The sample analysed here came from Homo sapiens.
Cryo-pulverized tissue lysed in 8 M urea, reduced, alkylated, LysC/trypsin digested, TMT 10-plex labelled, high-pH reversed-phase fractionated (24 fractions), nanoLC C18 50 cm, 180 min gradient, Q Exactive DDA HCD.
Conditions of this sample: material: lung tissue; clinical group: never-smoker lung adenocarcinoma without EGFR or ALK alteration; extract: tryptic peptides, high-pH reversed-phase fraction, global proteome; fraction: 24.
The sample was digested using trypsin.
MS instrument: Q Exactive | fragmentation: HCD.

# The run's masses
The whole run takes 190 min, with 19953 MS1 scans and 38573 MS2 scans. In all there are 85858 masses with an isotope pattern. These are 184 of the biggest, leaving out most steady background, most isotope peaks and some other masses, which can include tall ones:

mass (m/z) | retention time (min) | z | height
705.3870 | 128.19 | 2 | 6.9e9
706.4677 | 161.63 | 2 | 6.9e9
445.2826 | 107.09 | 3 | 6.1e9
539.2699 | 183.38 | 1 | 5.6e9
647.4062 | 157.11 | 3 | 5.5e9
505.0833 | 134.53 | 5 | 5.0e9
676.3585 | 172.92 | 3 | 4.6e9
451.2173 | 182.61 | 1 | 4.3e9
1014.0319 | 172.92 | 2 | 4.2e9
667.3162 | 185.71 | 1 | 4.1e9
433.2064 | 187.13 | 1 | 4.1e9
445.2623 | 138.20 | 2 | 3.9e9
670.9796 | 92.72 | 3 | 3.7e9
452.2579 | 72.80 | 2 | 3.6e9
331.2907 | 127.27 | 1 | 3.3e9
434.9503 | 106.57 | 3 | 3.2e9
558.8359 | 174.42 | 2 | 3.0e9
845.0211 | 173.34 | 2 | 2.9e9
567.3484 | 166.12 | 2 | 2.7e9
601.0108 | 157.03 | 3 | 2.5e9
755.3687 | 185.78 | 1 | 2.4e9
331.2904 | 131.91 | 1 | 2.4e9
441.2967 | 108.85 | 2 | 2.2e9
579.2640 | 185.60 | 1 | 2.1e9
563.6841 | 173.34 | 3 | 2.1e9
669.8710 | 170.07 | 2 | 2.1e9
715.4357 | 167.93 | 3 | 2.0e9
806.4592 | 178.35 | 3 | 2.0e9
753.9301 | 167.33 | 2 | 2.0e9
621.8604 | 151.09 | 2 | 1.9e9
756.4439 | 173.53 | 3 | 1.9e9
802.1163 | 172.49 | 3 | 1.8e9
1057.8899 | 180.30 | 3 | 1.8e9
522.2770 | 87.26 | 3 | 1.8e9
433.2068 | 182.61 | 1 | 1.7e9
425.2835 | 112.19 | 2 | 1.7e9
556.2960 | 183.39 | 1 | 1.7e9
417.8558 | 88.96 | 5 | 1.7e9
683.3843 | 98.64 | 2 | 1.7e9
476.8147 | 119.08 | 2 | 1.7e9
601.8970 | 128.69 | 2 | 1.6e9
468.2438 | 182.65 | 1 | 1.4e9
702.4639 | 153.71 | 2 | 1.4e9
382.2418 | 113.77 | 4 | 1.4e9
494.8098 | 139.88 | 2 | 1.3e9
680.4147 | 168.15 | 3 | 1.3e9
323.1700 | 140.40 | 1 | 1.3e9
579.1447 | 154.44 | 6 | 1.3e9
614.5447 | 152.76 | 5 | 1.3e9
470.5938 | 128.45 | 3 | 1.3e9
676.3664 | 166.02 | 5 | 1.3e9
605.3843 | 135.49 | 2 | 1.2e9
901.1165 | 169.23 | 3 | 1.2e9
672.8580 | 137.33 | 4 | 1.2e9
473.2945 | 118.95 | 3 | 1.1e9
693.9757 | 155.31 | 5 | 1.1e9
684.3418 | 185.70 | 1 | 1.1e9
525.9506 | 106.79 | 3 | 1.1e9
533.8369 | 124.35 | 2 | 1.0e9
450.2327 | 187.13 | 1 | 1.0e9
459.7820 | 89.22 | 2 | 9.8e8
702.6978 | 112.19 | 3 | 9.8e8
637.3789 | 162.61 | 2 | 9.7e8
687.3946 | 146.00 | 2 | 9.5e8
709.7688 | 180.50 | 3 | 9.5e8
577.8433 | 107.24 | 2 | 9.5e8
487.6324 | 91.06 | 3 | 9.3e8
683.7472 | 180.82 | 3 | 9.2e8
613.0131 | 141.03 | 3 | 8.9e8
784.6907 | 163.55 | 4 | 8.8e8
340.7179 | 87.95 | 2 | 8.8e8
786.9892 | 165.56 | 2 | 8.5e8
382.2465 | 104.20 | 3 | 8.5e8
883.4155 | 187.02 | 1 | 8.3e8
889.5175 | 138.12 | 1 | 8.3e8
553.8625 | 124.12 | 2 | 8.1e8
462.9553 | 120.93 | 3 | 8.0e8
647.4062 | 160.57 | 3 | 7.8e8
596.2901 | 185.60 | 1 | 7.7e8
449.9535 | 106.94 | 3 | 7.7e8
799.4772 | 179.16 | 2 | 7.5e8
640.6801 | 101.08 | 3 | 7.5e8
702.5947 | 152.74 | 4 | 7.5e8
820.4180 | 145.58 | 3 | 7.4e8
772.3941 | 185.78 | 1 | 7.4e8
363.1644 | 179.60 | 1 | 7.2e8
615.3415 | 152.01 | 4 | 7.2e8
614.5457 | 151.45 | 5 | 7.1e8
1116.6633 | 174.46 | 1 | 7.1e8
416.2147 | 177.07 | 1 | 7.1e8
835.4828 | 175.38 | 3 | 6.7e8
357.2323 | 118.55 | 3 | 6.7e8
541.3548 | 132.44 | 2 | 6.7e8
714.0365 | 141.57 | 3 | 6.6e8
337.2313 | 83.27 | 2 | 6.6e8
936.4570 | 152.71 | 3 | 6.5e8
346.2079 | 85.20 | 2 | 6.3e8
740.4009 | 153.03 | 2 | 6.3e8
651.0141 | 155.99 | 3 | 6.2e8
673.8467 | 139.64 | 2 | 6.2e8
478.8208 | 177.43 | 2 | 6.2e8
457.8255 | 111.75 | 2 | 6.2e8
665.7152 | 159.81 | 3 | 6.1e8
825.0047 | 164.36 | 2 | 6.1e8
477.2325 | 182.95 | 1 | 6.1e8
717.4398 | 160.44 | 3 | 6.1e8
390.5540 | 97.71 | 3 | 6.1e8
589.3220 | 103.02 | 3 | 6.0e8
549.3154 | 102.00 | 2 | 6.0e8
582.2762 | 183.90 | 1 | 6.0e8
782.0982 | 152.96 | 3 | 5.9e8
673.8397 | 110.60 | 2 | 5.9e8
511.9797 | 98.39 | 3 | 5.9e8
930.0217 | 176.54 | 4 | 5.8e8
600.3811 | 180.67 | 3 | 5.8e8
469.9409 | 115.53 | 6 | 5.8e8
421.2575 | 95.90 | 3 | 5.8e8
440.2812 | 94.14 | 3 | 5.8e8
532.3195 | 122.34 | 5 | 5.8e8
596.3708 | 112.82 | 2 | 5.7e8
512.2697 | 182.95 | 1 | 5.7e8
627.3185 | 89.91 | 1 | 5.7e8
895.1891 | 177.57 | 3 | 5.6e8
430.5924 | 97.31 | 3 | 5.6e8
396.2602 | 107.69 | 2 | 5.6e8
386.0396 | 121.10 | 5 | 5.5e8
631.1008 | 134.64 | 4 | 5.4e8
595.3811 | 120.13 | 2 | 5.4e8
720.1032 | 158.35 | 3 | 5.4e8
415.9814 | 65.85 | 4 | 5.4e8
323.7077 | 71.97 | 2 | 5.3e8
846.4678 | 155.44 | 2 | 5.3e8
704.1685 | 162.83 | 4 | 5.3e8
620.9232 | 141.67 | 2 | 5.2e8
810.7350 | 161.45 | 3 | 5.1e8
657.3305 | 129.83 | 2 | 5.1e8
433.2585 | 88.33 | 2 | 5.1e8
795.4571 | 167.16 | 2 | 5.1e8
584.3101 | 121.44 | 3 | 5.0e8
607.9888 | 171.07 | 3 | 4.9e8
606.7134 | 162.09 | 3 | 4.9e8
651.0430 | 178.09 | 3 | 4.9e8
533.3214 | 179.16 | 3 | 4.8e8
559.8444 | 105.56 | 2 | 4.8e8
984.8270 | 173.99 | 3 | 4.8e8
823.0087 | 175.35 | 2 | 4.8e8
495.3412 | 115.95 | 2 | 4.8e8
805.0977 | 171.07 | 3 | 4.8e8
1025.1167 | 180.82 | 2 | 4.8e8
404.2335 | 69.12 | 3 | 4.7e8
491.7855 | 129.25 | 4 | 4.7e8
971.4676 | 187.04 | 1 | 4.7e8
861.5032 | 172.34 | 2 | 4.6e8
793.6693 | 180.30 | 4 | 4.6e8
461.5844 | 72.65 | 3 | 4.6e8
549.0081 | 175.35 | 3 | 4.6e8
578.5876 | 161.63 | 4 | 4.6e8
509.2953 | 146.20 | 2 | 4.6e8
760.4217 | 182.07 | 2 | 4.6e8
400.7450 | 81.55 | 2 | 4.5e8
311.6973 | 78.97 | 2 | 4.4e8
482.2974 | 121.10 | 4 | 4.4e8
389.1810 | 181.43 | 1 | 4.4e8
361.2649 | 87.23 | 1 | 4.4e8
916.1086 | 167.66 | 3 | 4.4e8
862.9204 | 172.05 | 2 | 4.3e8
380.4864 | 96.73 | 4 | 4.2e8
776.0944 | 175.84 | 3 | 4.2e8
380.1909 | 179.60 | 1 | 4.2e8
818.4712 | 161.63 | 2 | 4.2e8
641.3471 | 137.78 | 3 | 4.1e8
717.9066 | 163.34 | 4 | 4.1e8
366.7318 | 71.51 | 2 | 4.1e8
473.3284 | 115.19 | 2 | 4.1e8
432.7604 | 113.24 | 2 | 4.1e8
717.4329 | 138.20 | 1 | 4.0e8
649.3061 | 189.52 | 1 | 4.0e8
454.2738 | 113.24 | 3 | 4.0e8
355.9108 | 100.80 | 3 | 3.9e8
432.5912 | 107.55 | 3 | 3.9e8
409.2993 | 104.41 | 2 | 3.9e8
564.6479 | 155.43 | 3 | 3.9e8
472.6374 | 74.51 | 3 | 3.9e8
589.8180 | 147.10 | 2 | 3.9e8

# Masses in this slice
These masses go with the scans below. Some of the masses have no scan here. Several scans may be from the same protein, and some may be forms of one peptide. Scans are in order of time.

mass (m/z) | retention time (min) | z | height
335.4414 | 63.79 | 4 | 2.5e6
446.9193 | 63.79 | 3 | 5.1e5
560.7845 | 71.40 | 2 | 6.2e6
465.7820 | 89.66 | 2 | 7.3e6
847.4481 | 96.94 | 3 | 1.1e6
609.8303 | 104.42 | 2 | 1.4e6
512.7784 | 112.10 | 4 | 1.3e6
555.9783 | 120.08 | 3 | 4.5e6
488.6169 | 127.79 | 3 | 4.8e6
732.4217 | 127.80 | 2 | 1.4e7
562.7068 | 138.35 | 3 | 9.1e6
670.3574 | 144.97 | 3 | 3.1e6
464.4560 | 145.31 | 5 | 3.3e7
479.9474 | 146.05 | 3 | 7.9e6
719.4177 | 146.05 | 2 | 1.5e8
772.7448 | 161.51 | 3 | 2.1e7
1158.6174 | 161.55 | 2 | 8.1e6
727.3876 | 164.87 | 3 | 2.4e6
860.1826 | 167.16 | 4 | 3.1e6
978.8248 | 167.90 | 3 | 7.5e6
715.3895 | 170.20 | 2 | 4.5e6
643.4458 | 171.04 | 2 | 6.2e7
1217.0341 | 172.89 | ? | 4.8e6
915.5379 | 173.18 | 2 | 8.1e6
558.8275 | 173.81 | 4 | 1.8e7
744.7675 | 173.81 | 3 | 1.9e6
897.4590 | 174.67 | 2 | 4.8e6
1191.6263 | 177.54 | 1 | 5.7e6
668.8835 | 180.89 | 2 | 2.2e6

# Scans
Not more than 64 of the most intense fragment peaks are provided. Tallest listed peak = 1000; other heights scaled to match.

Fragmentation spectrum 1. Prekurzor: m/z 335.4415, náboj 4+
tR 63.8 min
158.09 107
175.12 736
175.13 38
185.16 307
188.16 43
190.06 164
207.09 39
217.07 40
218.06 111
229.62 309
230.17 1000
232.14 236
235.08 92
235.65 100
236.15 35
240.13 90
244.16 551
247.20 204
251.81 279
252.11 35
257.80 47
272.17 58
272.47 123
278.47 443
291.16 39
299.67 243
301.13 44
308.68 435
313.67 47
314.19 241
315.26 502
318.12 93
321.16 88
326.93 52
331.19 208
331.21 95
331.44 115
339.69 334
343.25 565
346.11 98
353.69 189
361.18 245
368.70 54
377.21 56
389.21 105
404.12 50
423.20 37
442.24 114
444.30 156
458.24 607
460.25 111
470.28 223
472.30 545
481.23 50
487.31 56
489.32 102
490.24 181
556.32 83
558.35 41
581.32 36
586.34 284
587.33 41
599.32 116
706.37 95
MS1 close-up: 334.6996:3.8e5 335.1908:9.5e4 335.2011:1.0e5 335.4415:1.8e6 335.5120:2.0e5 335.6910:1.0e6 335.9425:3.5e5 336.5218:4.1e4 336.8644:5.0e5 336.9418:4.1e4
Identified fragments: {"175.12": "y(1) +R", "487.31": "y(4) +GVR", "244.16": "y(4)++", "308.68": "y(5)++ +E", "377.21": "y(6)++ +H", "251.81": "y(6)+++", "343.25": "b(1) +[+229.1629]-I", "472.30": "b(2) +E", "586.34": "b(3) +N", "158.09": "y(1)-NH3", "314.19": "y(2)-NH3", "470.28": "y(4)-NH3", "235.65": "y(4)-NH3++", "599.32": "y(5)-NH3", "299.67": "y(5)-H2O++", "368.70": "y(6)-NH3++", "490.24": "y(8)-NH3++", "706.37": "b(4)-NH3", "353.69": "b(4)-NH3++", "315.26": "a(1)", "444.30": "a(2)", "558.35": "a(3)", "331.19": "precursor-NH3++++", "252.11": "int. NH", "423.20": "int. HEGV", "442.24": "int. EGVR", "230.17": "tag ion", "236.15": "y(4)-NH3++ M+1", "331.44": "precursor-NH3++++ M+1"}
Top candidate: [+229.1629]-IENHEGVRR
P(correct): 99%

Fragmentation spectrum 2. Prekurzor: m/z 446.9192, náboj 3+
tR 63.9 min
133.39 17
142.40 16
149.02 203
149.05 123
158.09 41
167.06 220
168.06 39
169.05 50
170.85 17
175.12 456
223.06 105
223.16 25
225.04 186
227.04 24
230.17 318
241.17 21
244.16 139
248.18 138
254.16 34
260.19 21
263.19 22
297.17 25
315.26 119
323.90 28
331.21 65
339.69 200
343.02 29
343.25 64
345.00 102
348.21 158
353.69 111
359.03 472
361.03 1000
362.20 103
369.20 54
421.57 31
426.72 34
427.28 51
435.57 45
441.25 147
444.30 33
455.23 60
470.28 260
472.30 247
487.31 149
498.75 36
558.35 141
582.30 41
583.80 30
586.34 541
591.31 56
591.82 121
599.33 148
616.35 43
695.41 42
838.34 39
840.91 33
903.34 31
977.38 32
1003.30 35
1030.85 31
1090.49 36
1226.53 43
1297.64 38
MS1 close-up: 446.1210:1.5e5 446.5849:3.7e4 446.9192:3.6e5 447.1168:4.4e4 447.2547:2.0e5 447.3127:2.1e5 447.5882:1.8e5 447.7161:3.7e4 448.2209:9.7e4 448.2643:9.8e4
The same neutral mass as scan 1, in a different charge state and at about the same time. The peaks in common include scan 1's b(1), b(2), b(3), y(1), y(4) and y(4)++.
Identified fragments: {"175.12": "y(1) +R", "487.31": "y(4) +GVR", "244.16": "y(4)++", "616.35": "y(5) +E", "498.75": "y(8)++ +ENH", "343.25": "b(1) +[+229.1629]-I", "472.30": "b(2) +E", "586.34": "b(3) +N", "362.20": "b(4)++ +H", "426.72": "b(5)++ +E", "455.23": "b(6)++ +G", "158.09": "y(1)-NH3", "470.28": "y(4)-NH3", "599.33": "y(5)-NH3", "353.69": "b(4)-NH3++", "315.26": "a(1)", "444.30": "a(2)", "558.35": "a(3)", "441.25": "precursor-NH3+++", "230.17": "tag ion"}
Top candidate: [+229.1629]-IENHEGVRR
P(correct): 99%

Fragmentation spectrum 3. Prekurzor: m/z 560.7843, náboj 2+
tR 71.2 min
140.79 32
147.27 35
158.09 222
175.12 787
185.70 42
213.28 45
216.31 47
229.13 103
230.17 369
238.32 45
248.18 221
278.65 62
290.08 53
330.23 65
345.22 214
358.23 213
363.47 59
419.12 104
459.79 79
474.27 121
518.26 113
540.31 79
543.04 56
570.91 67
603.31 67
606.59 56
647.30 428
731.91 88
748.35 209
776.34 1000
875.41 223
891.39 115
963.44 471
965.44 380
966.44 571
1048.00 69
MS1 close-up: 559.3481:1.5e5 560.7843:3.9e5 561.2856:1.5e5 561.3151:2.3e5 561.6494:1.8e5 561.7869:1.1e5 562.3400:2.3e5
Identified fragments: {"175.12": "y(1) +R", "345.22": "y(3) +VA", "474.27": "y(4) +E", "603.31": "y(5) +E", "358.23": "b(1) +[+229.1629]-Q", "518.26": "b(2) +C[+57.0215]", "647.30": "b(3) +E", "776.34": "b(4) +E", "875.41": "b(5) +V", "158.09": "y(1)-NH3", "229.13": "y(2)-NH3", "330.23": "a(1)", "748.35": "a(4)", "290.08": "int. C[+57.0215]E", "419.12": "int. C[+57.0215]EE", "230.17": "tag ion"}
Top candidate: [+229.1629]-QC[+57.0215]EEVAR
P(correct): 99%

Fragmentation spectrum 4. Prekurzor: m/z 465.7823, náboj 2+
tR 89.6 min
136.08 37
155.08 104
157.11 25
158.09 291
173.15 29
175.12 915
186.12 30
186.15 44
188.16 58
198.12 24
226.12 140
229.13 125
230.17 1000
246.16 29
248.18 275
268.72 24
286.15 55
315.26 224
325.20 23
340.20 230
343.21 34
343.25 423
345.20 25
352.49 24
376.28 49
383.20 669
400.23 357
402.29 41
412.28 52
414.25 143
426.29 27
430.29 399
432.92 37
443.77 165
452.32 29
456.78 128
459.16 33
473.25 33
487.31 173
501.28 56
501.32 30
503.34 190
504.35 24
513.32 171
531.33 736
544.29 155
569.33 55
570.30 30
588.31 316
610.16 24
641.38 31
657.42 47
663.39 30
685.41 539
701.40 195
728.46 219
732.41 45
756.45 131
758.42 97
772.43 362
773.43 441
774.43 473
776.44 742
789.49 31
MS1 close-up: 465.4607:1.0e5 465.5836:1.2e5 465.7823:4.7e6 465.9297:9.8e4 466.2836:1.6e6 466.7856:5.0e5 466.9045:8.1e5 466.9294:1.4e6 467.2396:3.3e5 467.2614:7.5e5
Identified fragments: {"175.12": "y(1) +R", "246.16": "y(2) +A", "400.23": "y(4) +PG", "501.28": "y(5) +T", "588.31": "y(6) +S", "343.25": "b(1) +[+229.1629]-L", "430.29": "b(2) +S", "531.33": "b(3) +T", "685.41": "b(5) +PG", "756.45": "b(6) +A", "157.11": "y(1)-H2O", "158.09": "y(1)-NH3", "229.13": "y(2)-NH3", "286.15": "y(3)-NH3", "383.20": "y(4)-NH3", "570.30": "y(6)-H2O", "412.28": "b(2)-H2O", "513.32": "b(3)-H2O", "315.26": "a(1)", "402.29": "a(2)", "503.34": "a(3)", "657.42": "a(5)", "728.46": "a(6)", "456.78": "precursor-H2O++", "155.08": "int. PG", "226.12": "int. PGA", "230.17": "tag ion"}
Top candidate: [+229.1629]-LSTPGAR
P(correct): 98%

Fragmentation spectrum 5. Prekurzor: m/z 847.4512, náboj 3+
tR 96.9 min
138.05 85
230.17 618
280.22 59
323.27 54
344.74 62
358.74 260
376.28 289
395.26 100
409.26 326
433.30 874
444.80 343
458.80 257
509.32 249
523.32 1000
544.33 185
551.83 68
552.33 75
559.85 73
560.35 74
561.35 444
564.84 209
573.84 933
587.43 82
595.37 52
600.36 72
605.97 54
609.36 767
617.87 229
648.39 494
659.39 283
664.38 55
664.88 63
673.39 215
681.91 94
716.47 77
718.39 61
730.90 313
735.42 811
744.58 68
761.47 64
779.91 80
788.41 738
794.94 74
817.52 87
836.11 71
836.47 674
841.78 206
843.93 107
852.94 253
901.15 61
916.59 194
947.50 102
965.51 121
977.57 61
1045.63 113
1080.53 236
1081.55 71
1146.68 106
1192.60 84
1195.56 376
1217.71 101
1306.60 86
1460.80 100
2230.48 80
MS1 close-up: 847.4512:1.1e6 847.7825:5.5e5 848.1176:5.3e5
Identified fragments: {"376.28": "y(1) +K[+229.1629]", "433.30": "y(2) +G", "561.35": "y(3) +Q", "648.39": "y(4) +S", "735.42": "y(5) +S", "836.47": "y(6) +T", "965.51": "y(7) +E", "1080.53": "y(8) +D", "1195.56": "y(9) +D", "587.43": "b(1) +[+229.1629]-K[+229.1629]", "716.47": "b(2) +E", "358.74": "b(2)++", "817.52": "b(3) +T", "409.26": "b(3)++", "916.59": "b(4) +V", "458.80": "b(4)++", "1045.63": "b(5) +E", "523.32": "b(5)++", "1146.68": "b(6) +T", "573.84": "b(6)++", "1217.71": "b(7) +A", "609.36": "b(7)++", "673.39": "b(8)++ +Q", "1460.80": "b(9) +D", "730.90": "b(9)++", "788.41": "b(10)++ +D", "852.94": "b(11)++ +E", "544.33": "y(3)-NH3", "718.39": "y(5)-NH3", "947.50": "y(7)-H2O", "1306.60": "y(10)-NH3", "564.84": "b(6)-H2O++", "600.36": "b(7)-H2O++", "664.38": "b(8)-H2O++", "664.88": "b(8)-NH3++", "779.91": "b(10)-NH3++", "843.93": "b(11)-H2O++", "841.78": "precursor-NH3+++", "230.17": "tag ion"}
Top candidate: [+229.1629]-K[+229.1629]ETVETAQDDETSSQGK[+229.1629]
P(correct): 99%

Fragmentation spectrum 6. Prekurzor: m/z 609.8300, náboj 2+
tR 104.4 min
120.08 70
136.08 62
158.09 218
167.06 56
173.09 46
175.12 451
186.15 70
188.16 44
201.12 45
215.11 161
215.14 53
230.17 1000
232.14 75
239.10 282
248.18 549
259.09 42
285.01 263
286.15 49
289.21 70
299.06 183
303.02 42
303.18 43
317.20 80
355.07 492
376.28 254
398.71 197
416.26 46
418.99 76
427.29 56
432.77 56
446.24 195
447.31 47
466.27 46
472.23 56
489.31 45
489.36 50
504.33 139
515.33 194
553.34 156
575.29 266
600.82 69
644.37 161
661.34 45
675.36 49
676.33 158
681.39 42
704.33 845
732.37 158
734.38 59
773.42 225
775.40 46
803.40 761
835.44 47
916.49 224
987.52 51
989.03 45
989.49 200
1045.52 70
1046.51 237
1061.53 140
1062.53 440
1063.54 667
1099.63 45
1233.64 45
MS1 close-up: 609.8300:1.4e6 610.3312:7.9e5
Identified fragments: {"175.12": "y(1) +R", "232.14": "y(2) +G", "303.18": "y(3) +A", "416.26": "y(4) +L", "515.33": "y(5) +V", "644.37": "y(6) +E", "773.42": "y(7) +E", "317.20": "b(1) +[+229.1629]-S", "446.24": "b(2) +E", "575.29": "b(3) +E", "704.33": "b(4) +E", "803.40": "b(5) +V", "916.49": "b(6) +L", "987.52": "b(7) +A", "158.09": "y(1)-NH3", "215.11": "y(2)-NH3", "286.15": "y(3)-NH3", "289.21": "a(1)", "676.33": "a(4)", "775.40": "a(5)", "600.82": "precursor-H2O++", "230.17": "tag ion"}
Top candidate: [+229.1629]-SEEEVLAGR
P(correct): 99%

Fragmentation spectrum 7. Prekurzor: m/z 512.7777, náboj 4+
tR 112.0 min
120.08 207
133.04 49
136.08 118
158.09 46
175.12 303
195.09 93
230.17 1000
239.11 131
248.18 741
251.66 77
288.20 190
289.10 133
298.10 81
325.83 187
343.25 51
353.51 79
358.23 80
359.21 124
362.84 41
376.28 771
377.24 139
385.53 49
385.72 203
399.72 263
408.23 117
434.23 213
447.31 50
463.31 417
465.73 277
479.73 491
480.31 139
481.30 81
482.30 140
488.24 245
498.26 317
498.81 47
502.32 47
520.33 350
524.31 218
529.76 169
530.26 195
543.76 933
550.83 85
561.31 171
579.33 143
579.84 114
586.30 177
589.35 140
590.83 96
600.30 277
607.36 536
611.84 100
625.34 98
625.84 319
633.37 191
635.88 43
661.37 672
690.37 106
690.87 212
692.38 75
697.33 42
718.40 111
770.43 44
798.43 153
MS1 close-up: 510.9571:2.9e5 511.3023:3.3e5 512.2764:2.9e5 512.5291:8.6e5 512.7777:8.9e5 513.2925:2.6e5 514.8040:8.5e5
Identified fragments: {"376.28": "y(1) +K[+229.1629]", "463.31": "y(2) +S", "520.33": "y(3) +G", "607.36": "y(4) +S", "481.30": "y(7)++ +LIQ", "377.24": "b(1) +[+229.1629]-F", "524.31": "b(2) +F", "661.37": "b(3) +H", "798.43": "b(4) +H", "399.72": "b(4)++", "479.73": "b(5)++ +C[+57.0215]", "543.76": "b(6)++ +Q", "362.84": "b(6)+++", "600.30": "b(7)++ +L", "502.32": "y(3)-H2O", "251.66": "y(3)-H2O++", "589.35": "y(4)-H2O", "718.40": "y(5)-NH3", "359.21": "y(5)-H2O++", "633.37": "a(3)", "770.43": "a(4)", "289.10": "int. C[+57.0215]Q", "298.10": "int. HC[+57.0215]", "120.08": "imm F", "133.04": "imm C(cam)", "230.17": "tag ion"}
Top candidate: [+229.1629]-FFHHC[+57.0215]QLIQSGSK[+229.1629] as its M+1 isotope
P(correct): 95%

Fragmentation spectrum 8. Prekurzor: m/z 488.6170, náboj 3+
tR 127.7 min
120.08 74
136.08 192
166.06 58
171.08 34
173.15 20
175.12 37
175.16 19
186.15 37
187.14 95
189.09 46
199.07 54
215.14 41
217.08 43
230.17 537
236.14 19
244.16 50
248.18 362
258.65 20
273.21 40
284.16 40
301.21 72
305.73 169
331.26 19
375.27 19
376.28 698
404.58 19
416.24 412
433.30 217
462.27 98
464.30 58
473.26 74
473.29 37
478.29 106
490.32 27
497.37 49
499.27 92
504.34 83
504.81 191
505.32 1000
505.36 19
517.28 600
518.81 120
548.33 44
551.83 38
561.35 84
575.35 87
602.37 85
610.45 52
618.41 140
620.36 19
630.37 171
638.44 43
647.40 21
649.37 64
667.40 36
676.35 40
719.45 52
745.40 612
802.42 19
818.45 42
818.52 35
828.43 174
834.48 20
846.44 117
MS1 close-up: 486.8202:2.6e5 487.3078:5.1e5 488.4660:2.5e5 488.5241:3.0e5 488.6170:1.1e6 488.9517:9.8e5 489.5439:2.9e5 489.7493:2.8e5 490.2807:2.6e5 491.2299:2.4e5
Identified fragments: {"376.28": "y(1) +K[+229.1629]", "505.32": "y(2) +E", "618.41": "y(3) +I", "719.45": "y(4) +T", "834.48": "y(5) +D", "301.21": "b(1) +[+229.1629]-A", "416.24": "b(2) +D", "517.28": "b(3) +T", "630.37": "b(4) +I", "745.40": "b(5) +D", "846.44": "b(6) +T", "244.16": "y(2)-H2O++", "499.27": "b(3)-H2O", "828.43": "b(6)-H2O", "273.21": "a(1)", "602.37": "a(4)", "818.45": "a(6)", "187.14": "int. TI-CO", "189.09": "int. DT-CO", "199.07": "int. DT-H2O", "215.14": "int. TI", "217.08": "int. DT", "230.17": "tag ion"}
Top candidate: [+229.1629]-ADTIDTIEK[+229.1629]
P(correct): 99%

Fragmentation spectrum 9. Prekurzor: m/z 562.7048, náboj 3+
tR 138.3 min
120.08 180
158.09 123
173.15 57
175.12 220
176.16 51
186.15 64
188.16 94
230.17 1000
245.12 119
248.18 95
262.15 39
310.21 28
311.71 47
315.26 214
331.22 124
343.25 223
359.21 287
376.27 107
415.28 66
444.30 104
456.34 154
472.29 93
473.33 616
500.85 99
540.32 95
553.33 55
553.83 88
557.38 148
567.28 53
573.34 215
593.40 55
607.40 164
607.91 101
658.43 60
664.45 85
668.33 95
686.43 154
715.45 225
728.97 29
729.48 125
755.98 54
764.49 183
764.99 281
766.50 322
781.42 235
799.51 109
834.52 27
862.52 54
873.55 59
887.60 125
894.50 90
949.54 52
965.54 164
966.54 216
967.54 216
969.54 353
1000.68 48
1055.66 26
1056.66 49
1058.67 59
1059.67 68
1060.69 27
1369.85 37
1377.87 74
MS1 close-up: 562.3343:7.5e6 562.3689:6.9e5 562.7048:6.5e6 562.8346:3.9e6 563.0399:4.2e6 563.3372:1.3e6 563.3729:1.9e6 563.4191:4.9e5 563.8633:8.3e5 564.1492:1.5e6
Identified fragments: {"376.27": "y(1) +K[+229.1629]", "473.33": "y(2) +P", "887.60": "y(4) +GK[+229.1629]", "444.30": "y(4)++", "1000.68": "y(5) +L", "500.85": "y(5)++", "557.38": "y(6)++ +L", "607.91": "y(7)++ +T", "664.45": "y(8)++ +L", "359.21": "b(1) +[+229.1629]-E", "472.29": "b(2) +L", "573.34": "b(3) +T", "686.43": "b(4) +L", "799.51": "b(5) +L", "607.40": "b(7)++ +GK[+229.1629]", "331.22": "a(1)", "658.43": "a(4)", "230.17": "tag ion"}
Top candidate: [+229.1629]-ELTLLGK[+229.1629]PK[+229.1629]
P(correct): 90%

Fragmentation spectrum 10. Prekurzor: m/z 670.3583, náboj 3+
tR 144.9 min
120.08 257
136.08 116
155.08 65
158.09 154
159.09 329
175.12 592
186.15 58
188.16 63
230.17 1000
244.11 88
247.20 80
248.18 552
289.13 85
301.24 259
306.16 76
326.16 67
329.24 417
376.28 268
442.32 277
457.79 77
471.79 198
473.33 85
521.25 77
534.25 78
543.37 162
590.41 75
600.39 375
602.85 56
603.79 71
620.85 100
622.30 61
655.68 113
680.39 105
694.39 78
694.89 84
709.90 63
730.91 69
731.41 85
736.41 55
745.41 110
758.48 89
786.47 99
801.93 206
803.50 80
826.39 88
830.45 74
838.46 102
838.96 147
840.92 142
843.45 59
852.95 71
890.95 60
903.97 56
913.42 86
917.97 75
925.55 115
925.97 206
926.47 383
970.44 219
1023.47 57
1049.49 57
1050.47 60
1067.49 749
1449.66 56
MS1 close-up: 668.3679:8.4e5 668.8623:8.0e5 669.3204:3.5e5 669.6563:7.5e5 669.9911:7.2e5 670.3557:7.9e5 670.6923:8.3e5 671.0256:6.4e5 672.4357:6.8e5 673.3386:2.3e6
Identified fragments: {"175.12": "y(1) +R", "306.16": "y(2) +M", "521.25": "y(4) +NT", "622.30": "y(5) +T", "826.39": "y(7) +GF", "913.42": "y(8) +S", "970.44": "y(9) +G", "1067.49": "y(10) +P", "534.25": "y(10)++", "840.92": "y(15)++", "329.24": "b(1) +[+229.1629]-V", "442.32": "b(2) +L", "543.37": "b(3) +T", "600.39": "b(4) +G", "786.47": "b(5) +W", "471.79": "b(6)++ +R", "620.85": "b(10)++", "694.39": "b(11)++ +F", "801.93": "b(13)++ +TN", "158.09": "y(1)-NH3", "289.13": "y(2)-NH3", "1049.49": "y(10)-H2O", "1050.47": "y(10)-NH3", "603.79": "y(11)-NH3++", "1449.66": "y(13)-NH3", "925.55": "b(6)-NH3", "843.45": "b(14)-H2O++", "301.24": "a(1)", "758.48": "a(5)", "155.08": "int. PG", "244.11": "int. GW", "120.08": "imm F", "159.09": "imm W", "230.17": "tag ion", "694.89": "b(11)++ M+1"}
Top candidate: [+229.1629]-VLTGWRPGSGFTNTMR
P(correct): 99%

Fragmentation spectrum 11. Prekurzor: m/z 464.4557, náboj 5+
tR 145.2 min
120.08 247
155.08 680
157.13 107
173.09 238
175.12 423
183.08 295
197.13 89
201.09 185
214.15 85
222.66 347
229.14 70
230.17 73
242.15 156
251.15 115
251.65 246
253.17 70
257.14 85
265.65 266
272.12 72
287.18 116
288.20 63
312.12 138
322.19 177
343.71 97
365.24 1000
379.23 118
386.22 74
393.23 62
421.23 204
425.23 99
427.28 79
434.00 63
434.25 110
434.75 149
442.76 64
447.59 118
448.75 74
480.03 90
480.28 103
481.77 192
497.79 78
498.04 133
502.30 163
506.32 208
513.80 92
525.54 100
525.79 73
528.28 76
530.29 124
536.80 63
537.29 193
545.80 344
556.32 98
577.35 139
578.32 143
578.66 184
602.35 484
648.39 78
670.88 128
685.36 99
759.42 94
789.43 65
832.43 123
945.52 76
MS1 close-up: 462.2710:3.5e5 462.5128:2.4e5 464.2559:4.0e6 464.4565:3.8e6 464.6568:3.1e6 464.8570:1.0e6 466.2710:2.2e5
Identified fragments: {"175.12": "y(1) +R", "222.66": "y(3)++ +LR", "287.18": "y(4)++ +E", "425.23": "y(6)++ +FE", "481.77": "y(7)++ +L", "545.80": "y(8)++ +Q", "602.35": "y(9)++ +L", "670.88": "y(10)++ +H", "447.59": "y(10)+++", "427.28": "y(3)-NH3", "556.32": "y(4)-NH3", "685.36": "y(5)-NH3", "832.43": "y(6)-NH3", "945.52": "y(7)-NH3", "536.80": "y(8)-H2O++", "537.29": "y(8)-NH3++", "272.12": "int. AEA", "120.08": "imm F", "230.17": "tag ion"}
Top candidate: [+229.1629]-EAEAAIYHLQLFEELRR as its M+1 isotope
P(correct): 99%

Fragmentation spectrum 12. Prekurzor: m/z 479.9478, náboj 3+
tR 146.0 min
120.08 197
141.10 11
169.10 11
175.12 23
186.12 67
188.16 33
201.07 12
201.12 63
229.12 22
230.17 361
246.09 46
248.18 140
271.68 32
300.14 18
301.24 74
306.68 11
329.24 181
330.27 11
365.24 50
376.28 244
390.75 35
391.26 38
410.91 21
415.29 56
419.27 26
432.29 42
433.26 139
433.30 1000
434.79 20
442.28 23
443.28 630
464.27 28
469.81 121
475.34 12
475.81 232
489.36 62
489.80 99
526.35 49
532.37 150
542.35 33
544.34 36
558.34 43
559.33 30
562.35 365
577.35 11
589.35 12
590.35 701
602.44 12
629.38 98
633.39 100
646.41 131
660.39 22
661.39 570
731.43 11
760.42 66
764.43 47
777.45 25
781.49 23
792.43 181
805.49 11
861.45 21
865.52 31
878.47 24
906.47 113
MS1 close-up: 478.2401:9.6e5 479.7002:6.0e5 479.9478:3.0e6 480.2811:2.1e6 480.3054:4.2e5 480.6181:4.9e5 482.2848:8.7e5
Identified fragments: {"376.28": "y(1) +K[+229.1629]", "433.30": "y(2) +G", "532.37": "y(3) +V", "646.41": "y(4) +N", "777.45": "y(5) +M", "329.24": "b(1) +[+229.1629]-V", "443.28": "b(2) +N", "590.35": "b(3) +F", "661.39": "b(4) +A", "792.43": "b(5) +M", "906.47": "b(6) +N", "629.38": "y(4)-NH3", "760.42": "y(5)-NH3", "301.24": "a(1)", "415.29": "a(2)", "562.35": "a(3)", "633.39": "a(4)", "764.43": "a(5)", "878.47": "a(6)", "246.09": "int. MN", "120.08": "imm F", "230.17": "tag ion"}
Top candidate: [+229.1629]-VNFAMNVGK[+229.1629]
P(correct): 99%

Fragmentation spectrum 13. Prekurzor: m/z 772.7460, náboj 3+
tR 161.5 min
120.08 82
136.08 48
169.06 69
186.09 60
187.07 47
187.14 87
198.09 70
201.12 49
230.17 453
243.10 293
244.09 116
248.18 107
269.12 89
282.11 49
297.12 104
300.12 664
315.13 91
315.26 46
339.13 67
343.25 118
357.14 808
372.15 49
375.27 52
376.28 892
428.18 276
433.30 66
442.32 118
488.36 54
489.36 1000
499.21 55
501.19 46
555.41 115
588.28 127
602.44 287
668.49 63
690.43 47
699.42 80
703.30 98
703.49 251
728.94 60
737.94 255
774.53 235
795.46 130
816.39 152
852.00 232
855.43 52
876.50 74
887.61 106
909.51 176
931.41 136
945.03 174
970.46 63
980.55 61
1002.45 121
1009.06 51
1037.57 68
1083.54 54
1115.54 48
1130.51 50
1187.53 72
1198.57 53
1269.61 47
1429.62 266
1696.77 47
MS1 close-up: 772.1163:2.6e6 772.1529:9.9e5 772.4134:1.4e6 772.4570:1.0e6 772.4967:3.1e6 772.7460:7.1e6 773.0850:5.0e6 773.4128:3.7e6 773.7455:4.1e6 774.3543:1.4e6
Identified fragments: {"376.28": "y(1) +K[+229.1629]", "489.36": "y(2) +L", "602.44": "y(3) +L", "703.49": "y(4) +T", "774.53": "y(5) +A", "887.61": "y(6) +I", "737.94": "y(11)++", "795.46": "y(12)++ +D", "852.00": "y(13)++ +L", "909.51": "y(14)++ +D", "945.03": "y(15)++ +A", "980.55": "y(16)++ +A", "1009.06": "y(17)++ +G", "1037.57": "y(18)++ +G", "243.10": "b(2) +[+42.0106]-AE", "300.12": "b(3) +G", "357.14": "b(4) +G", "428.18": "b(5) +A", "499.21": "b(6) +A", "1429.62": "b(14)", "728.94": "y(11)-H2O++", "282.11": "b(3)-H2O", "339.13": "b(4)-H2O", "1696.77": "b(17)-H2O", "169.06": "int. EG-H2O", "186.09": "int. GGA", "187.07": "int. EG", "244.09": "int. EGG", "315.13": "int. EGGA", "230.17": "tag ion"}
Top candidate: [+42.0106]-AEGGAADLDTQRSDIATLLK[+229.1629]
P(correct): 99%
Likely also present: [+229.1629]-LVLLGESAVGK[+229.1629], charge 2, m/z 772.49; its peaks: y(2) 433.30, b(2) 442.32, b(3) 555.41, b(4) 668.49, y(5) 690.43, y(7) 876.50

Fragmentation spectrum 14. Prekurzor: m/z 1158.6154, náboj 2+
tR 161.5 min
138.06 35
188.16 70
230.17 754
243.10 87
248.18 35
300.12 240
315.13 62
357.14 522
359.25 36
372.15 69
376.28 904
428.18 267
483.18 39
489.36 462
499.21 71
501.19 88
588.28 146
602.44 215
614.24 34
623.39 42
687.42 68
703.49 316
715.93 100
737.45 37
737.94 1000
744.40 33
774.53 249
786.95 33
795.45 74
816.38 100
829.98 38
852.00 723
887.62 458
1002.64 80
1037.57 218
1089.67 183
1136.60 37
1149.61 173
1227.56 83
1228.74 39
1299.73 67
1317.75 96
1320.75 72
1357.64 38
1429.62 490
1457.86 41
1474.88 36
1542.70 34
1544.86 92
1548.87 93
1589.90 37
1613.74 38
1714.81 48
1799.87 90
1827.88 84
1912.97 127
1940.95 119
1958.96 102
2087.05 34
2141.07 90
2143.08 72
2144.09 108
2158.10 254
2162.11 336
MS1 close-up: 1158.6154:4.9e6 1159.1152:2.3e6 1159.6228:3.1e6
Same neutral mass as scan 13, in a different charge state and at about the same time. The peaks in common include scan 13's y(3), y(4), y(5), y(6), y(11)++, y(12)++, y(13)++ and y(18)++.
Identified fragments: {"376.28": "y(1) +K[+229.1629]", "489.36": "y(2) +L", "602.44": "y(3) +L", "703.49": "y(4) +T", "774.53": "y(5) +A", "887.62": "y(6) +I", "1002.64": "y(7) +D", "1089.67": "y(8) +S", "687.42": "y(10)++ +QR", "1474.88": "y(11) +T", "737.94": "y(11)++", "1589.90": "y(12) +D", "795.45": "y(12)++", "852.00": "y(13)++ +L", "1037.57": "y(18)++", "243.10": "b(2) +[+42.0106]-AE", "300.12": "b(3) +G", "357.14": "b(4) +G", "428.18": "b(5) +A", "499.21": "b(6) +A", "614.24": "b(7) +D", "1227.56": "b(12)", "1429.62": "b(14) +SD", "1542.70": "b(15) +I", "1613.74": "b(16) +A", "1827.88": "b(18) +TL", "1940.95": "b(19) +L", "359.25": "y(1)-NH3", "1228.74": "y(9)-NH3", "1457.86": "y(11)-NH3", "786.95": "y(12)-NH3++", "1799.87": "a(18)", "1912.97": "a(19)", "1149.61": "precursor-H2O++", "315.13": "int. EGGA", "230.17": "tag ion"}
Top candidate: [+42.0106]-AEGGAADLDTQRSDIATLLK[+229.1629]
P(correct): 99%

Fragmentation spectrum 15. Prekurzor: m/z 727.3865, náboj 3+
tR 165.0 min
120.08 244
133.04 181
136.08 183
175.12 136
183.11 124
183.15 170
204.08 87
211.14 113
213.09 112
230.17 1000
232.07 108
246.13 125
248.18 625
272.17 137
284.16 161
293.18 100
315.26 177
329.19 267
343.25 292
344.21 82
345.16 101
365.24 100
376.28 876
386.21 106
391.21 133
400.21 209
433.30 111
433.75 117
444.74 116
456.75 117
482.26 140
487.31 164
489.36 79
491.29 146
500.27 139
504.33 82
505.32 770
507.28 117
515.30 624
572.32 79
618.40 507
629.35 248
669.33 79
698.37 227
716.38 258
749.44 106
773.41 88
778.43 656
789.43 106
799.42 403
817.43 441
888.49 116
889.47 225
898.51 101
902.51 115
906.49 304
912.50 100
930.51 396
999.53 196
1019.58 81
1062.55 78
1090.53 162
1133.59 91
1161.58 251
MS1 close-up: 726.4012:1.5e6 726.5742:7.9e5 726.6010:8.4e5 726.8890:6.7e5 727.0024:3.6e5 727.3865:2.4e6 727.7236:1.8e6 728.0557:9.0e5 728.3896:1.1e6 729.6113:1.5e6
Identified fragments: {"376.28": "y(1) +K[+229.1629]", "505.32": "y(2) +E", "618.40": "y(3) +L", "778.43": "y(4) +C[+57.0215]", "906.49": "y(5) +Q", "1019.58": "y(6) +L", "343.25": "b(1) +[+229.1629]-I", "515.30": "b(3) +GN[+0.9840]", "572.32": "b(4) +G", "629.35": "b(5) +G", "716.38": "b(6) +S", "817.43": "b(7) +T", "930.51": "b(8) +L", "1161.58": "b(10) +C[+57.0215]A", "888.49": "y(5)-H2O", "889.47": "y(5)-NH3", "444.74": "y(5)-H2O++", "698.37": "b(6)-H2O", "799.42": "b(7)-H2O", "912.50": "b(8)-H2O", "315.26": "a(1)", "487.31": "a(3)", "789.43": "a(7)", "902.51": "a(8)", "1133.59": "a(10)", "204.08": "int. C[+57.0215]A-CO", "232.07": "int. C[+57.0215]A", "345.16": "int. LC[+57.0215]A", "133.04": "imm C(cam)", "230.17": "tag ion"}
Top candidate: [+229.1629]-IGN[+0.9840]GGSTLC[+57.0215]ALQC[+57.0215]LEK[+229.1629]
P(correct): 98%

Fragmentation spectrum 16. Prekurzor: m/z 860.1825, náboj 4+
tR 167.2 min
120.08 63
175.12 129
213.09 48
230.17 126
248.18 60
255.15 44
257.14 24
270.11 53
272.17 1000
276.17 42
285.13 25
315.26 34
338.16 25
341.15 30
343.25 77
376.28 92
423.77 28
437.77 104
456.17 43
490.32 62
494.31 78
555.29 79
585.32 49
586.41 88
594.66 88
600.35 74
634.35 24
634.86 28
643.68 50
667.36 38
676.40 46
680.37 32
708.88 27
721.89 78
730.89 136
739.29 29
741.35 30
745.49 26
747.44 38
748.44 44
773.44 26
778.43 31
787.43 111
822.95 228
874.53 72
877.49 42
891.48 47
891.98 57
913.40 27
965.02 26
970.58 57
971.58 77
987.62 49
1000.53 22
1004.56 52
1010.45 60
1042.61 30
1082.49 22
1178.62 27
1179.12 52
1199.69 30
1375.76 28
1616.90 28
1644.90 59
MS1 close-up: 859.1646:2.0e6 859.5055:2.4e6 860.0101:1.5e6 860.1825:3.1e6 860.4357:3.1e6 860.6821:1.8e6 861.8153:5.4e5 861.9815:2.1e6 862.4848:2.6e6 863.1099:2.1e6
Identified fragments: {"175.12": "y(1) +R", "272.17": "y(2) +P", "555.29": "y(5) +APD", "741.35": "y(7) +AD", "913.40": "y(9) +GD", "1010.45": "y(10) +P", "745.49": "b(4)", "874.53": "b(5) +E", "437.77": "b(5)++", "987.62": "b(6) +L", "494.31": "b(6)++", "1199.69": "b(8) +PD", "600.35": "b(8)++", "680.37": "b(9)++ +C[+57.0215]", "730.89": "b(10)++ +T", "787.43": "b(11)++ +L", "1644.90": "b(12) +A", "822.95": "b(12)++", "891.48": "b(13)++ +H", "594.66": "b(13)+++", "965.02": "b(14)++ +F", "643.68": "b(14)+++", "1000.53": "b(15)++ +A", "667.36": "b(15)+++", "1178.62": "b(19)++", "255.15": "y(2)-NH3", "721.89": "b(10)-H2O++", "778.43": "b(11)-H2O++", "1616.90": "a(12)", "213.09": "int. PD", "257.14": "int. HF-CO", "270.11": "int. PGD", "285.13": "int. HF", "341.15": "int. DAPG", "456.17": "int. PGDAD", "120.08": "imm F", "230.17": "tag ion", "891.98": "b(13)++ M+1", "1179.12": "b(19)++ M+1"}
Top candidate: [+229.1629]-RFVLELPDC[+57.0215]TLAHFALGADAPGDADAPDPR as its M+1 isotope
P(correct): 99%

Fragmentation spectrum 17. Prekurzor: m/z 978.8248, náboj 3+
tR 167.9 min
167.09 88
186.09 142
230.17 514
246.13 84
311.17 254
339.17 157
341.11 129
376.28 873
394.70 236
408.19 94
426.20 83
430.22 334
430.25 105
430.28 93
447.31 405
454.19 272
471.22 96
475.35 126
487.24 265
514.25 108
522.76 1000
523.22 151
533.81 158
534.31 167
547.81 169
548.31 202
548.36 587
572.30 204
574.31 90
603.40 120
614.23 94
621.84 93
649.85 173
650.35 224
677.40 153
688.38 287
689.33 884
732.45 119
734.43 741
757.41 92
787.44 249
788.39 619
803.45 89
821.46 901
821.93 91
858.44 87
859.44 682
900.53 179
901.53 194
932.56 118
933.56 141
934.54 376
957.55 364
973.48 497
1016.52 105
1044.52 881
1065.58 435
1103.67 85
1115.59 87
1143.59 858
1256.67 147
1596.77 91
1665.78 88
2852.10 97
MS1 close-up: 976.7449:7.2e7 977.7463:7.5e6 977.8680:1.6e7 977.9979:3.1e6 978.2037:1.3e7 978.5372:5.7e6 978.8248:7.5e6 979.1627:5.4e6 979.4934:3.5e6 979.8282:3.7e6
Identified fragments: {"376.28": "y(1) +K[+229.1629]", "447.31": "y(2) +A", "548.36": "y(3) +T", "677.40": "y(4) +E", "734.43": "y(5) +G", "821.46": "y(6) +S", "934.54": "y(7) +L", "1065.58": "y(8) +M", "430.25": "b(2) +[+229.1629]-AE", "574.31": "b(4) +GS", "689.33": "b(5) +D", "788.39": "b(6) +V", "859.44": "b(7) +A", "973.48": "b(8) +N", "1044.52": "b(9) +A", "1143.59": "b(10) +V", "1256.67": "b(11) +L", "1596.77": "b(15)", "430.28": "y(2)-NH3", "803.45": "y(6)-H2O", "1016.52": "a(9)", "1115.59": "a(10)", "186.09": "int. AN", "341.11": "int. DGAD[-18.0106]", "230.17": "tag ion"}
Top candidate: [+229.1629]-AEGSDVANAVLDGAD[-18.0106]C[+57.0215]IMLSGETAK[+229.1629]
P(correct): 45%
Alternatives: [+229.1629]-AEGSDVANAVLD[-18.0106]GADC[+57.0215]IMLSGETAK[+229.1629] - 45%; another sequence or form - 10%
Positional isomers that this scan does not fully resolve.

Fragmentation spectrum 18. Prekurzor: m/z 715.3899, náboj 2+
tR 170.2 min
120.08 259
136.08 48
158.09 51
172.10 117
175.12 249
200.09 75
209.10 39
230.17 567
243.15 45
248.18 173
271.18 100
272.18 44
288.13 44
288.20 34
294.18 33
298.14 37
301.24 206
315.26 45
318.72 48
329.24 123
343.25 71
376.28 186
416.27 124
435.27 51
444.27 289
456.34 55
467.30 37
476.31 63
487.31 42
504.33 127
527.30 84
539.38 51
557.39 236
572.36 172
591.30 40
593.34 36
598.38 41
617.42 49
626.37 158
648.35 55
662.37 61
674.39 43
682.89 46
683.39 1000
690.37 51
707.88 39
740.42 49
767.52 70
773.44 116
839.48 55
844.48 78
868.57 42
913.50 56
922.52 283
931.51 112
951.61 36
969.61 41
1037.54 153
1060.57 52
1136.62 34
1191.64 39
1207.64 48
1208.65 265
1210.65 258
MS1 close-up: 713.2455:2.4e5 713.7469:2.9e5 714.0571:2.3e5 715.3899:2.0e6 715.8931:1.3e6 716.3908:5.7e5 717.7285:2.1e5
Identified fragments: {"175.12": "y(1) +R", "288.20": "y(2) +I", "435.27": "y(3) +F", "593.34": "y(5) +AS", "740.42": "y(6) +F", "839.48": "y(7) +V", "329.24": "b(1) +[+229.1629]-V", "444.27": "b(2) +D", "591.30": "b(3) +M[+15.9949]", "690.37": "b(4) +V", "158.09": "y(1)-NH3", "271.18": "y(2)-NH3", "922.52": "y(8)-CH4SO", "1037.54": "y(9)-CH4SO", "527.30": "b(3)-CH4SO", "626.37": "b(4)-CH4SO", "773.44": "b(5)-CH4SO", "844.48": "b(6)-CH4SO", "931.51": "b(7)-CH4SO", "301.24": "a(1)", "416.27": "a(2)", "683.39": "precursor-CH4SO++", "120.08": "imm F", "230.17": "tag ion"}
Top candidate: [+229.1629]-VDM[+15.9949]VFASFIR
P(correct): 99%

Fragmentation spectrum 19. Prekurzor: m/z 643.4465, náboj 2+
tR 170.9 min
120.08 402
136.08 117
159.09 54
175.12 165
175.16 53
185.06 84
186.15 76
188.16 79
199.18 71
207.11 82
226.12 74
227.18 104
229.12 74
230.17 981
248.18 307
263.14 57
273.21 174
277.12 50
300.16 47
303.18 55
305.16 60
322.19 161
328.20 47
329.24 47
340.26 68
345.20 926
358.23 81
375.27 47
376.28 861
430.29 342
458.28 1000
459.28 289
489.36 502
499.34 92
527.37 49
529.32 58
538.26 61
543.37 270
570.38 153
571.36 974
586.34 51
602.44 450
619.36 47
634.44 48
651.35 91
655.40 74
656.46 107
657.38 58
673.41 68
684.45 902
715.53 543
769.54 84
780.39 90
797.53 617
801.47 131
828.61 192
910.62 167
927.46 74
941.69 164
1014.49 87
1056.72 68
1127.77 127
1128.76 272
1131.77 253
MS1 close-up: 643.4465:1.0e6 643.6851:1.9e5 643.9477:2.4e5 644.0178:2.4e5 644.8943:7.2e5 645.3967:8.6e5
Identified fragments: {"376.28": "y(1) +K[+229.1629]", "489.36": "y(2) +I", "602.44": "y(3) +L", "715.53": "y(4) +L", "828.61": "y(5) +I", "941.69": "y(6) +L", "345.20": "b(1) +[+229.1629]-D", "458.28": "b(2) +L", "571.36": "b(3) +I", "684.45": "b(4) +L", "797.53": "b(5) +L", "910.62": "b(6) +I", "430.29": "a(2)", "543.37": "a(3)", "656.46": "a(4)", "769.54": "a(5)", "634.44": "precursor-H2O++", "199.18": "int. LI-CO", "227.18": "int. LI", "340.26": "int. LIL", "230.17": "tag ion"}
Top candidate: [+229.1629]-DLILLIK[+229.1629]
P(correct): 35%
Alternatives: [+229.1629]-DILLILK[+229.1629] - 30%; [+229.1629]-DLLLLLK[+229.1629] - 30%
I/L variants: identical fragment masses.

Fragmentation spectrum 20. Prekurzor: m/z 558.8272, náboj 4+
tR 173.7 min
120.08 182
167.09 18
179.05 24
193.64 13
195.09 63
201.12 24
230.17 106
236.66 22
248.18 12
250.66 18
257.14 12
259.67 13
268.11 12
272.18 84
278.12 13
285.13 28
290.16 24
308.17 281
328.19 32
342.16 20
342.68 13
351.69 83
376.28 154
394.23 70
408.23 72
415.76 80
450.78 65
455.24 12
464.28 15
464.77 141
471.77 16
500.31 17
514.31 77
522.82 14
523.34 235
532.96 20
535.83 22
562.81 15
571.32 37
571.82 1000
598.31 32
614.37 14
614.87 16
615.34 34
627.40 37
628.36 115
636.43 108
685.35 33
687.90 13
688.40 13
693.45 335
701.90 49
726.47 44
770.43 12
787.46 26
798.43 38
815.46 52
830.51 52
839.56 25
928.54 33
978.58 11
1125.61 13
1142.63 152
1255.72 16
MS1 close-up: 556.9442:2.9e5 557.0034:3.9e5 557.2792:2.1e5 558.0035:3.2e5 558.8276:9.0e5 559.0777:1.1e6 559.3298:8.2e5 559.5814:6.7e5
Identified fragments: {"376.28": "y(1) +K[+229.1629]", "523.34": "y(2) +F", "636.43": "y(3) +L", "693.45": "y(4) +G", "830.51": "y(5) +H", "415.76": "y(5)++", "193.64": "b(1)++ +[+229.1629]-R", "500.31": "b(2) +N", "250.66": "b(2)++", "615.34": "b(3) +D", "308.17": "b(3)++", "351.69": "b(4)++ +S", "815.46": "b(5) +I", "408.23": "b(5)++", "928.54": "b(6) +I", "464.77": "b(6)++", "514.31": "b(7)++ +V", "1142.63": "b(8) +D", "571.82": "b(8)++", "1255.72": "b(9) +I", "628.36": "b(9)++", "701.90": "b(10)++ +F", "770.43": "b(11)++ +H", "532.96": "b(12)+++ +G", "598.31": "b(3)-NH3", "685.35": "b(4)-NH3", "342.68": "b(4)-H2O++", "798.43": "b(5)-NH3", "1125.61": "b(8)-NH3", "562.81": "b(8)-H2O++", "787.46": "a(5)", "167.09": "int. HG-CO", "195.09": "int. HG", "201.12": "int. SI", "257.14": "int. FH-CO", "285.13": "int. FH", "328.19": "int. IVD", "342.16": "int. FHG", "455.24": "int. IFHG", "120.08": "imm F", "230.17": "tag ion"}
Top candidate: [+229.1629]-RNDSIIVDIFHGLFK[+229.1629]
P(correct): 99%

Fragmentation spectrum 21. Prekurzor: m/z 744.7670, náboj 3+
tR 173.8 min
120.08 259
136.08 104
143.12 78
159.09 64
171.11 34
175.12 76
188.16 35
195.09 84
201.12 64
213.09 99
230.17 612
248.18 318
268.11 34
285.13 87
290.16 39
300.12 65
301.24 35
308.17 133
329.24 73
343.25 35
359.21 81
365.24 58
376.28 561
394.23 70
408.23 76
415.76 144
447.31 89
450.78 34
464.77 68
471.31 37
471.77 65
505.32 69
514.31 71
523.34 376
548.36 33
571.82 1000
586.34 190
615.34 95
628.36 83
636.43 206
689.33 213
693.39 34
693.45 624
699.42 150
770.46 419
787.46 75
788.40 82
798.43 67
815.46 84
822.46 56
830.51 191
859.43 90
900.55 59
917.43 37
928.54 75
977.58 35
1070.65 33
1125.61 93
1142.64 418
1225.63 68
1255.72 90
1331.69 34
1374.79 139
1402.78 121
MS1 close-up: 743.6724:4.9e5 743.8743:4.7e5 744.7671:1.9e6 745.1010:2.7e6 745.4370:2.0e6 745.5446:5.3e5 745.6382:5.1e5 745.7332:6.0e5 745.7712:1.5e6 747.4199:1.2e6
The same neutral mass as scan 20, in a different charge state and at about the same time. The peaks in common include that scan's b(9), b(9)++, y(1), y(2), y(3), y(4), y(5) and y(5)++.
Identified fragments: {"376.28": "y(1) +K[+229.1629]", "523.34": "y(2) +F", "636.43": "y(3) +L", "693.45": "y(4) +G", "830.51": "y(5) +H", "415.76": "y(5)++", "977.58": "y(6) +F", "615.34": "b(3) +[+229.1629]-RND", "308.17": "b(3)++", "815.46": "b(5) +SI", "408.23": "b(5)++", "928.54": "b(6) +I", "464.77": "b(6)++", "514.31": "b(7)++ +V", "1142.64": "b(8) +D", "571.82": "b(8)++", "1255.72": "b(9) +I", "628.36": "b(9)++", "798.43": "b(5)-NH3", "1125.61": "b(8)-NH3", "693.39": "b(10)-NH3++", "787.46": "a(5)", "900.55": "a(6)", "143.12": "int. GL-CO", "171.11": "int. GL", "195.09": "int. HG", "201.12": "int. SI", "285.13": "int. FH", "120.08": "imm F", "230.17": "tag ion"}
Top candidate: [+229.1629]-RNDSIIVDIFHGLFK[+229.1629]
P(correct): 99%

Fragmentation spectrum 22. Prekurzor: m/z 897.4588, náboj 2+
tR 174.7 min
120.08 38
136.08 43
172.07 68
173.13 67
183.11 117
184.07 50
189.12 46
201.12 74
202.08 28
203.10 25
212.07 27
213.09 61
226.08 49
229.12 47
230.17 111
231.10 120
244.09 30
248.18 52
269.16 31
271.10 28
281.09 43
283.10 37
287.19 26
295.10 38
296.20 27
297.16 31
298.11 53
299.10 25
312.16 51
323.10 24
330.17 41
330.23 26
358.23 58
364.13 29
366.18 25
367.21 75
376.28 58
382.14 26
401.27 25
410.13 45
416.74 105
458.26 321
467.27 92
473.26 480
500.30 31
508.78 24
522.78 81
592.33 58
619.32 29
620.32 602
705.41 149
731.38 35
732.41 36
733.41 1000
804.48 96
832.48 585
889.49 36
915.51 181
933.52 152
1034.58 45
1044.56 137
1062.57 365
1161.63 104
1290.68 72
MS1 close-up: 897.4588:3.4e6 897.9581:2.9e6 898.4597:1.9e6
Identified fragments: {"189.12": "y(2) +LG", "287.19": "b(1) +[+229.1629]-G", "358.23": "b(2) +A", "473.26": "b(3) +D", "620.32": "b(4) +F", "733.41": "b(5) +L", "832.48": "b(6) +V", "933.52": "b(7) +T", "1062.57": "b(8) +E", "1161.63": "b(9) +V", "1290.68": "b(10) +E", "915.51": "b(7)-H2O", "1044.56": "b(8)-H2O", "330.23": "a(2)", "592.33": "a(4)", "705.41": "a(5)", "804.48": "a(6)", "1034.58": "a(8)", "172.07": "int. NG", "173.13": "int. VT-CO", "183.11": "int. VT-H2O", "184.07": "int. GGS-H2O", "201.12": "int. VT", "202.08": "int. GGS", "203.10": "int. TE-CO", "213.09": "int. TE-H2O", "226.08": "int. EN-H2O", "229.12": "int. EV", "231.10": "int. TE", "244.09": "int. EN", "312.16": "int. VTE-H2O", "330.17": "int. VTE", "120.08": "imm F", "230.17": "tag ion"}
Top candidate: [+229.1629]-GADFLVTEVENGGSLG
P(correct): 99%

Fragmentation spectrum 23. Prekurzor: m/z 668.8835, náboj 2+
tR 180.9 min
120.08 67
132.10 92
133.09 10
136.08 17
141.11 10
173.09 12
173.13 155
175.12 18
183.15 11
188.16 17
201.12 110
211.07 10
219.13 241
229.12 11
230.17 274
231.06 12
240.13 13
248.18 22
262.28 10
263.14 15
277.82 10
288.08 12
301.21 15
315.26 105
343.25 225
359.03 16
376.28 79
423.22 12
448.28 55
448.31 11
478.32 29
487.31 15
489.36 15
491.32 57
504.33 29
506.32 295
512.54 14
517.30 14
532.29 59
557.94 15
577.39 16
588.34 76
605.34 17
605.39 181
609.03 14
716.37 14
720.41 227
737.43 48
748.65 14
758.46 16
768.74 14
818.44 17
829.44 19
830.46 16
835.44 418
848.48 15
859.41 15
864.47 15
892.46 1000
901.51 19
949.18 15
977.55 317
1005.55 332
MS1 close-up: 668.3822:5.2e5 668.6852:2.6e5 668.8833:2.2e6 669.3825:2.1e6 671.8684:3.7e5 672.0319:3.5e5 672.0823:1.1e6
Identified fragments: {"132.10": "y(1) +L", "219.13": "y(2) +S", "343.25": "b(1) +[+229.1629]-I", "506.32": "b(2) +Y", "605.39": "b(3) +V", "720.41": "b(4) +D", "835.44": "b(5) +D", "892.46": "b(6) +G", "1005.55": "b(7) +L", "201.12": "y(2)-H2O", "315.26": "a(1)", "478.32": "a(2)", "577.39": "a(3)", "864.47": "a(6)", "977.55": "a(7)", "231.06": "int. DD", "263.14": "int. YV", "288.08": "int. DDG", "136.08": "imm Y", "230.17": "tag ion"}
Top candidate: [+229.1629]-IYVDDGLISL
P(correct): 99%

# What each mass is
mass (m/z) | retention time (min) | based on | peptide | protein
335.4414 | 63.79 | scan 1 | [+229.1629]-IENHEGVRR | PKM
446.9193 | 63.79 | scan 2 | [+229.1629]-IENHEGVRR | PKM
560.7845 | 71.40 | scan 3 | [+229.1629]-QC[+57.0215]EEVAR | GALK1
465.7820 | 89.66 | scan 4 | [+229.1629]-LSTPGAR | MCM6
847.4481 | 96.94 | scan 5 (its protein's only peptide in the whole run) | [+229.1629]-K[+229.1629]ETVETAQDDETSSQGK[+229.1629] | DOCK11 (rests on one peptide)
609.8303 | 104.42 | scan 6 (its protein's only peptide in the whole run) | [+229.1629]-SEEEVLAGR | ADAMTSL1 (rests on one peptide)
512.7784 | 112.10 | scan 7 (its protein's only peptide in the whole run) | [+229.1629]-FFHHC[+57.0215]QLIQSGSK[+229.1629] as its M+1 isotope | DOCK11 (rests on one peptide)
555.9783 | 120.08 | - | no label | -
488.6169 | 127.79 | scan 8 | [+229.1629]-ADTIDTIEK[+229.1629] | USP15
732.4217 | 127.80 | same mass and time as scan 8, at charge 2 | [+229.1629]-ADTIDTIEK[+229.1629] | USP15
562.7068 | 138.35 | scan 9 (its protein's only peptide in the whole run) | [+229.1629]-ELTLLGK[+229.1629]PK[+229.1629] | TFAM (rests on one peptide)
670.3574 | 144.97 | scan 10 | [+229.1629]-VLTGWRPGSGFTNTMR | PKM
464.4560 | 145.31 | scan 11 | [+229.1629]-EAEAAIYHLQLFEELRR as its M+1 isotope | PKM
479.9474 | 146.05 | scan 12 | [+229.1629]-VNFAMNVGK[+229.1629] | PKM
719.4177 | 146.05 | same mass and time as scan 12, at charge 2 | [+229.1629]-VNFAMNVGK[+229.1629] | PKM
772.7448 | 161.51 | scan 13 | [+42.0106]-AEGGAADLDTQRSDIATLLK[+229.1629] | USP15
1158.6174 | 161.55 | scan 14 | [+42.0106]-AEGGAADLDTQRSDIATLLK[+229.1629] | USP15
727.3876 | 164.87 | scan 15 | [+229.1629]-IGN[+0.9840]GGSTLC[+57.0215]ALQC[+57.0215]LEK[+229.1629] | FPGT (or a close relative)
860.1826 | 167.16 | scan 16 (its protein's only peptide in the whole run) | [+229.1629]-RFVLELPDC[+57.0215]TLAHFALGADAPGDADAPDPR as its M+1 isotope | CMPK2 (rests on one peptide)
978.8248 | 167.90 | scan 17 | [+229.1629]-AEGSDVANAVLDGAD[-18.0106]C[+57.0215]IMLSGETAK[+229.1629] (site uncertain) | PKM
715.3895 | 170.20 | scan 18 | [+229.1629]-VDM[+15.9949]VFASFIR | PKM
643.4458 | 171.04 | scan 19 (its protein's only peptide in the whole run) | [+229.1629]-DLILLIK[+229.1629] (I or L uncertain) | OAS2 (or a close relative) (rests on one peptide)
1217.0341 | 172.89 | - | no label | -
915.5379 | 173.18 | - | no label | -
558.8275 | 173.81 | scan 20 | [+229.1629]-RNDSIIVDIFHGLFK[+229.1629] | USP15
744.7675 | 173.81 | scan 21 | [+229.1629]-RNDSIIVDIFHGLFK[+229.1629] | USP15
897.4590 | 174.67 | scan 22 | [+229.1629]-GADFLVTEVENGGSLG | PKM
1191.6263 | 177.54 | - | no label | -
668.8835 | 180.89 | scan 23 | [+229.1629]-IYVDDGLISL | PKM

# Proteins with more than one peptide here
- Scans 1, 2, 10, 11, 12, 17, 18, 22 and 23: 8 peptides of Pyruvate kinase PKM (PKM, P14618). These scans cover residues 174-183, 189-204, 237-246, 271-279, 343-367, 384-400, 490-498 and 511-526 of its 531 residues.
- Scans 5 and 7: 2 peptides of Dedicator of cytokinesis protein 11 (DOCK11, Q5JSL3). These scans cover residues 283-299 and 831-843 of its 2073 residues.
- Scans 8, 13, 14, 20 and 21: 3 peptides of Ubiquitin carboxyl-terminal hydrolase 15 (USP15, Q9Y4E8). These scans cover residues 2-21, 155-163 and 429-443 of its 981 residues.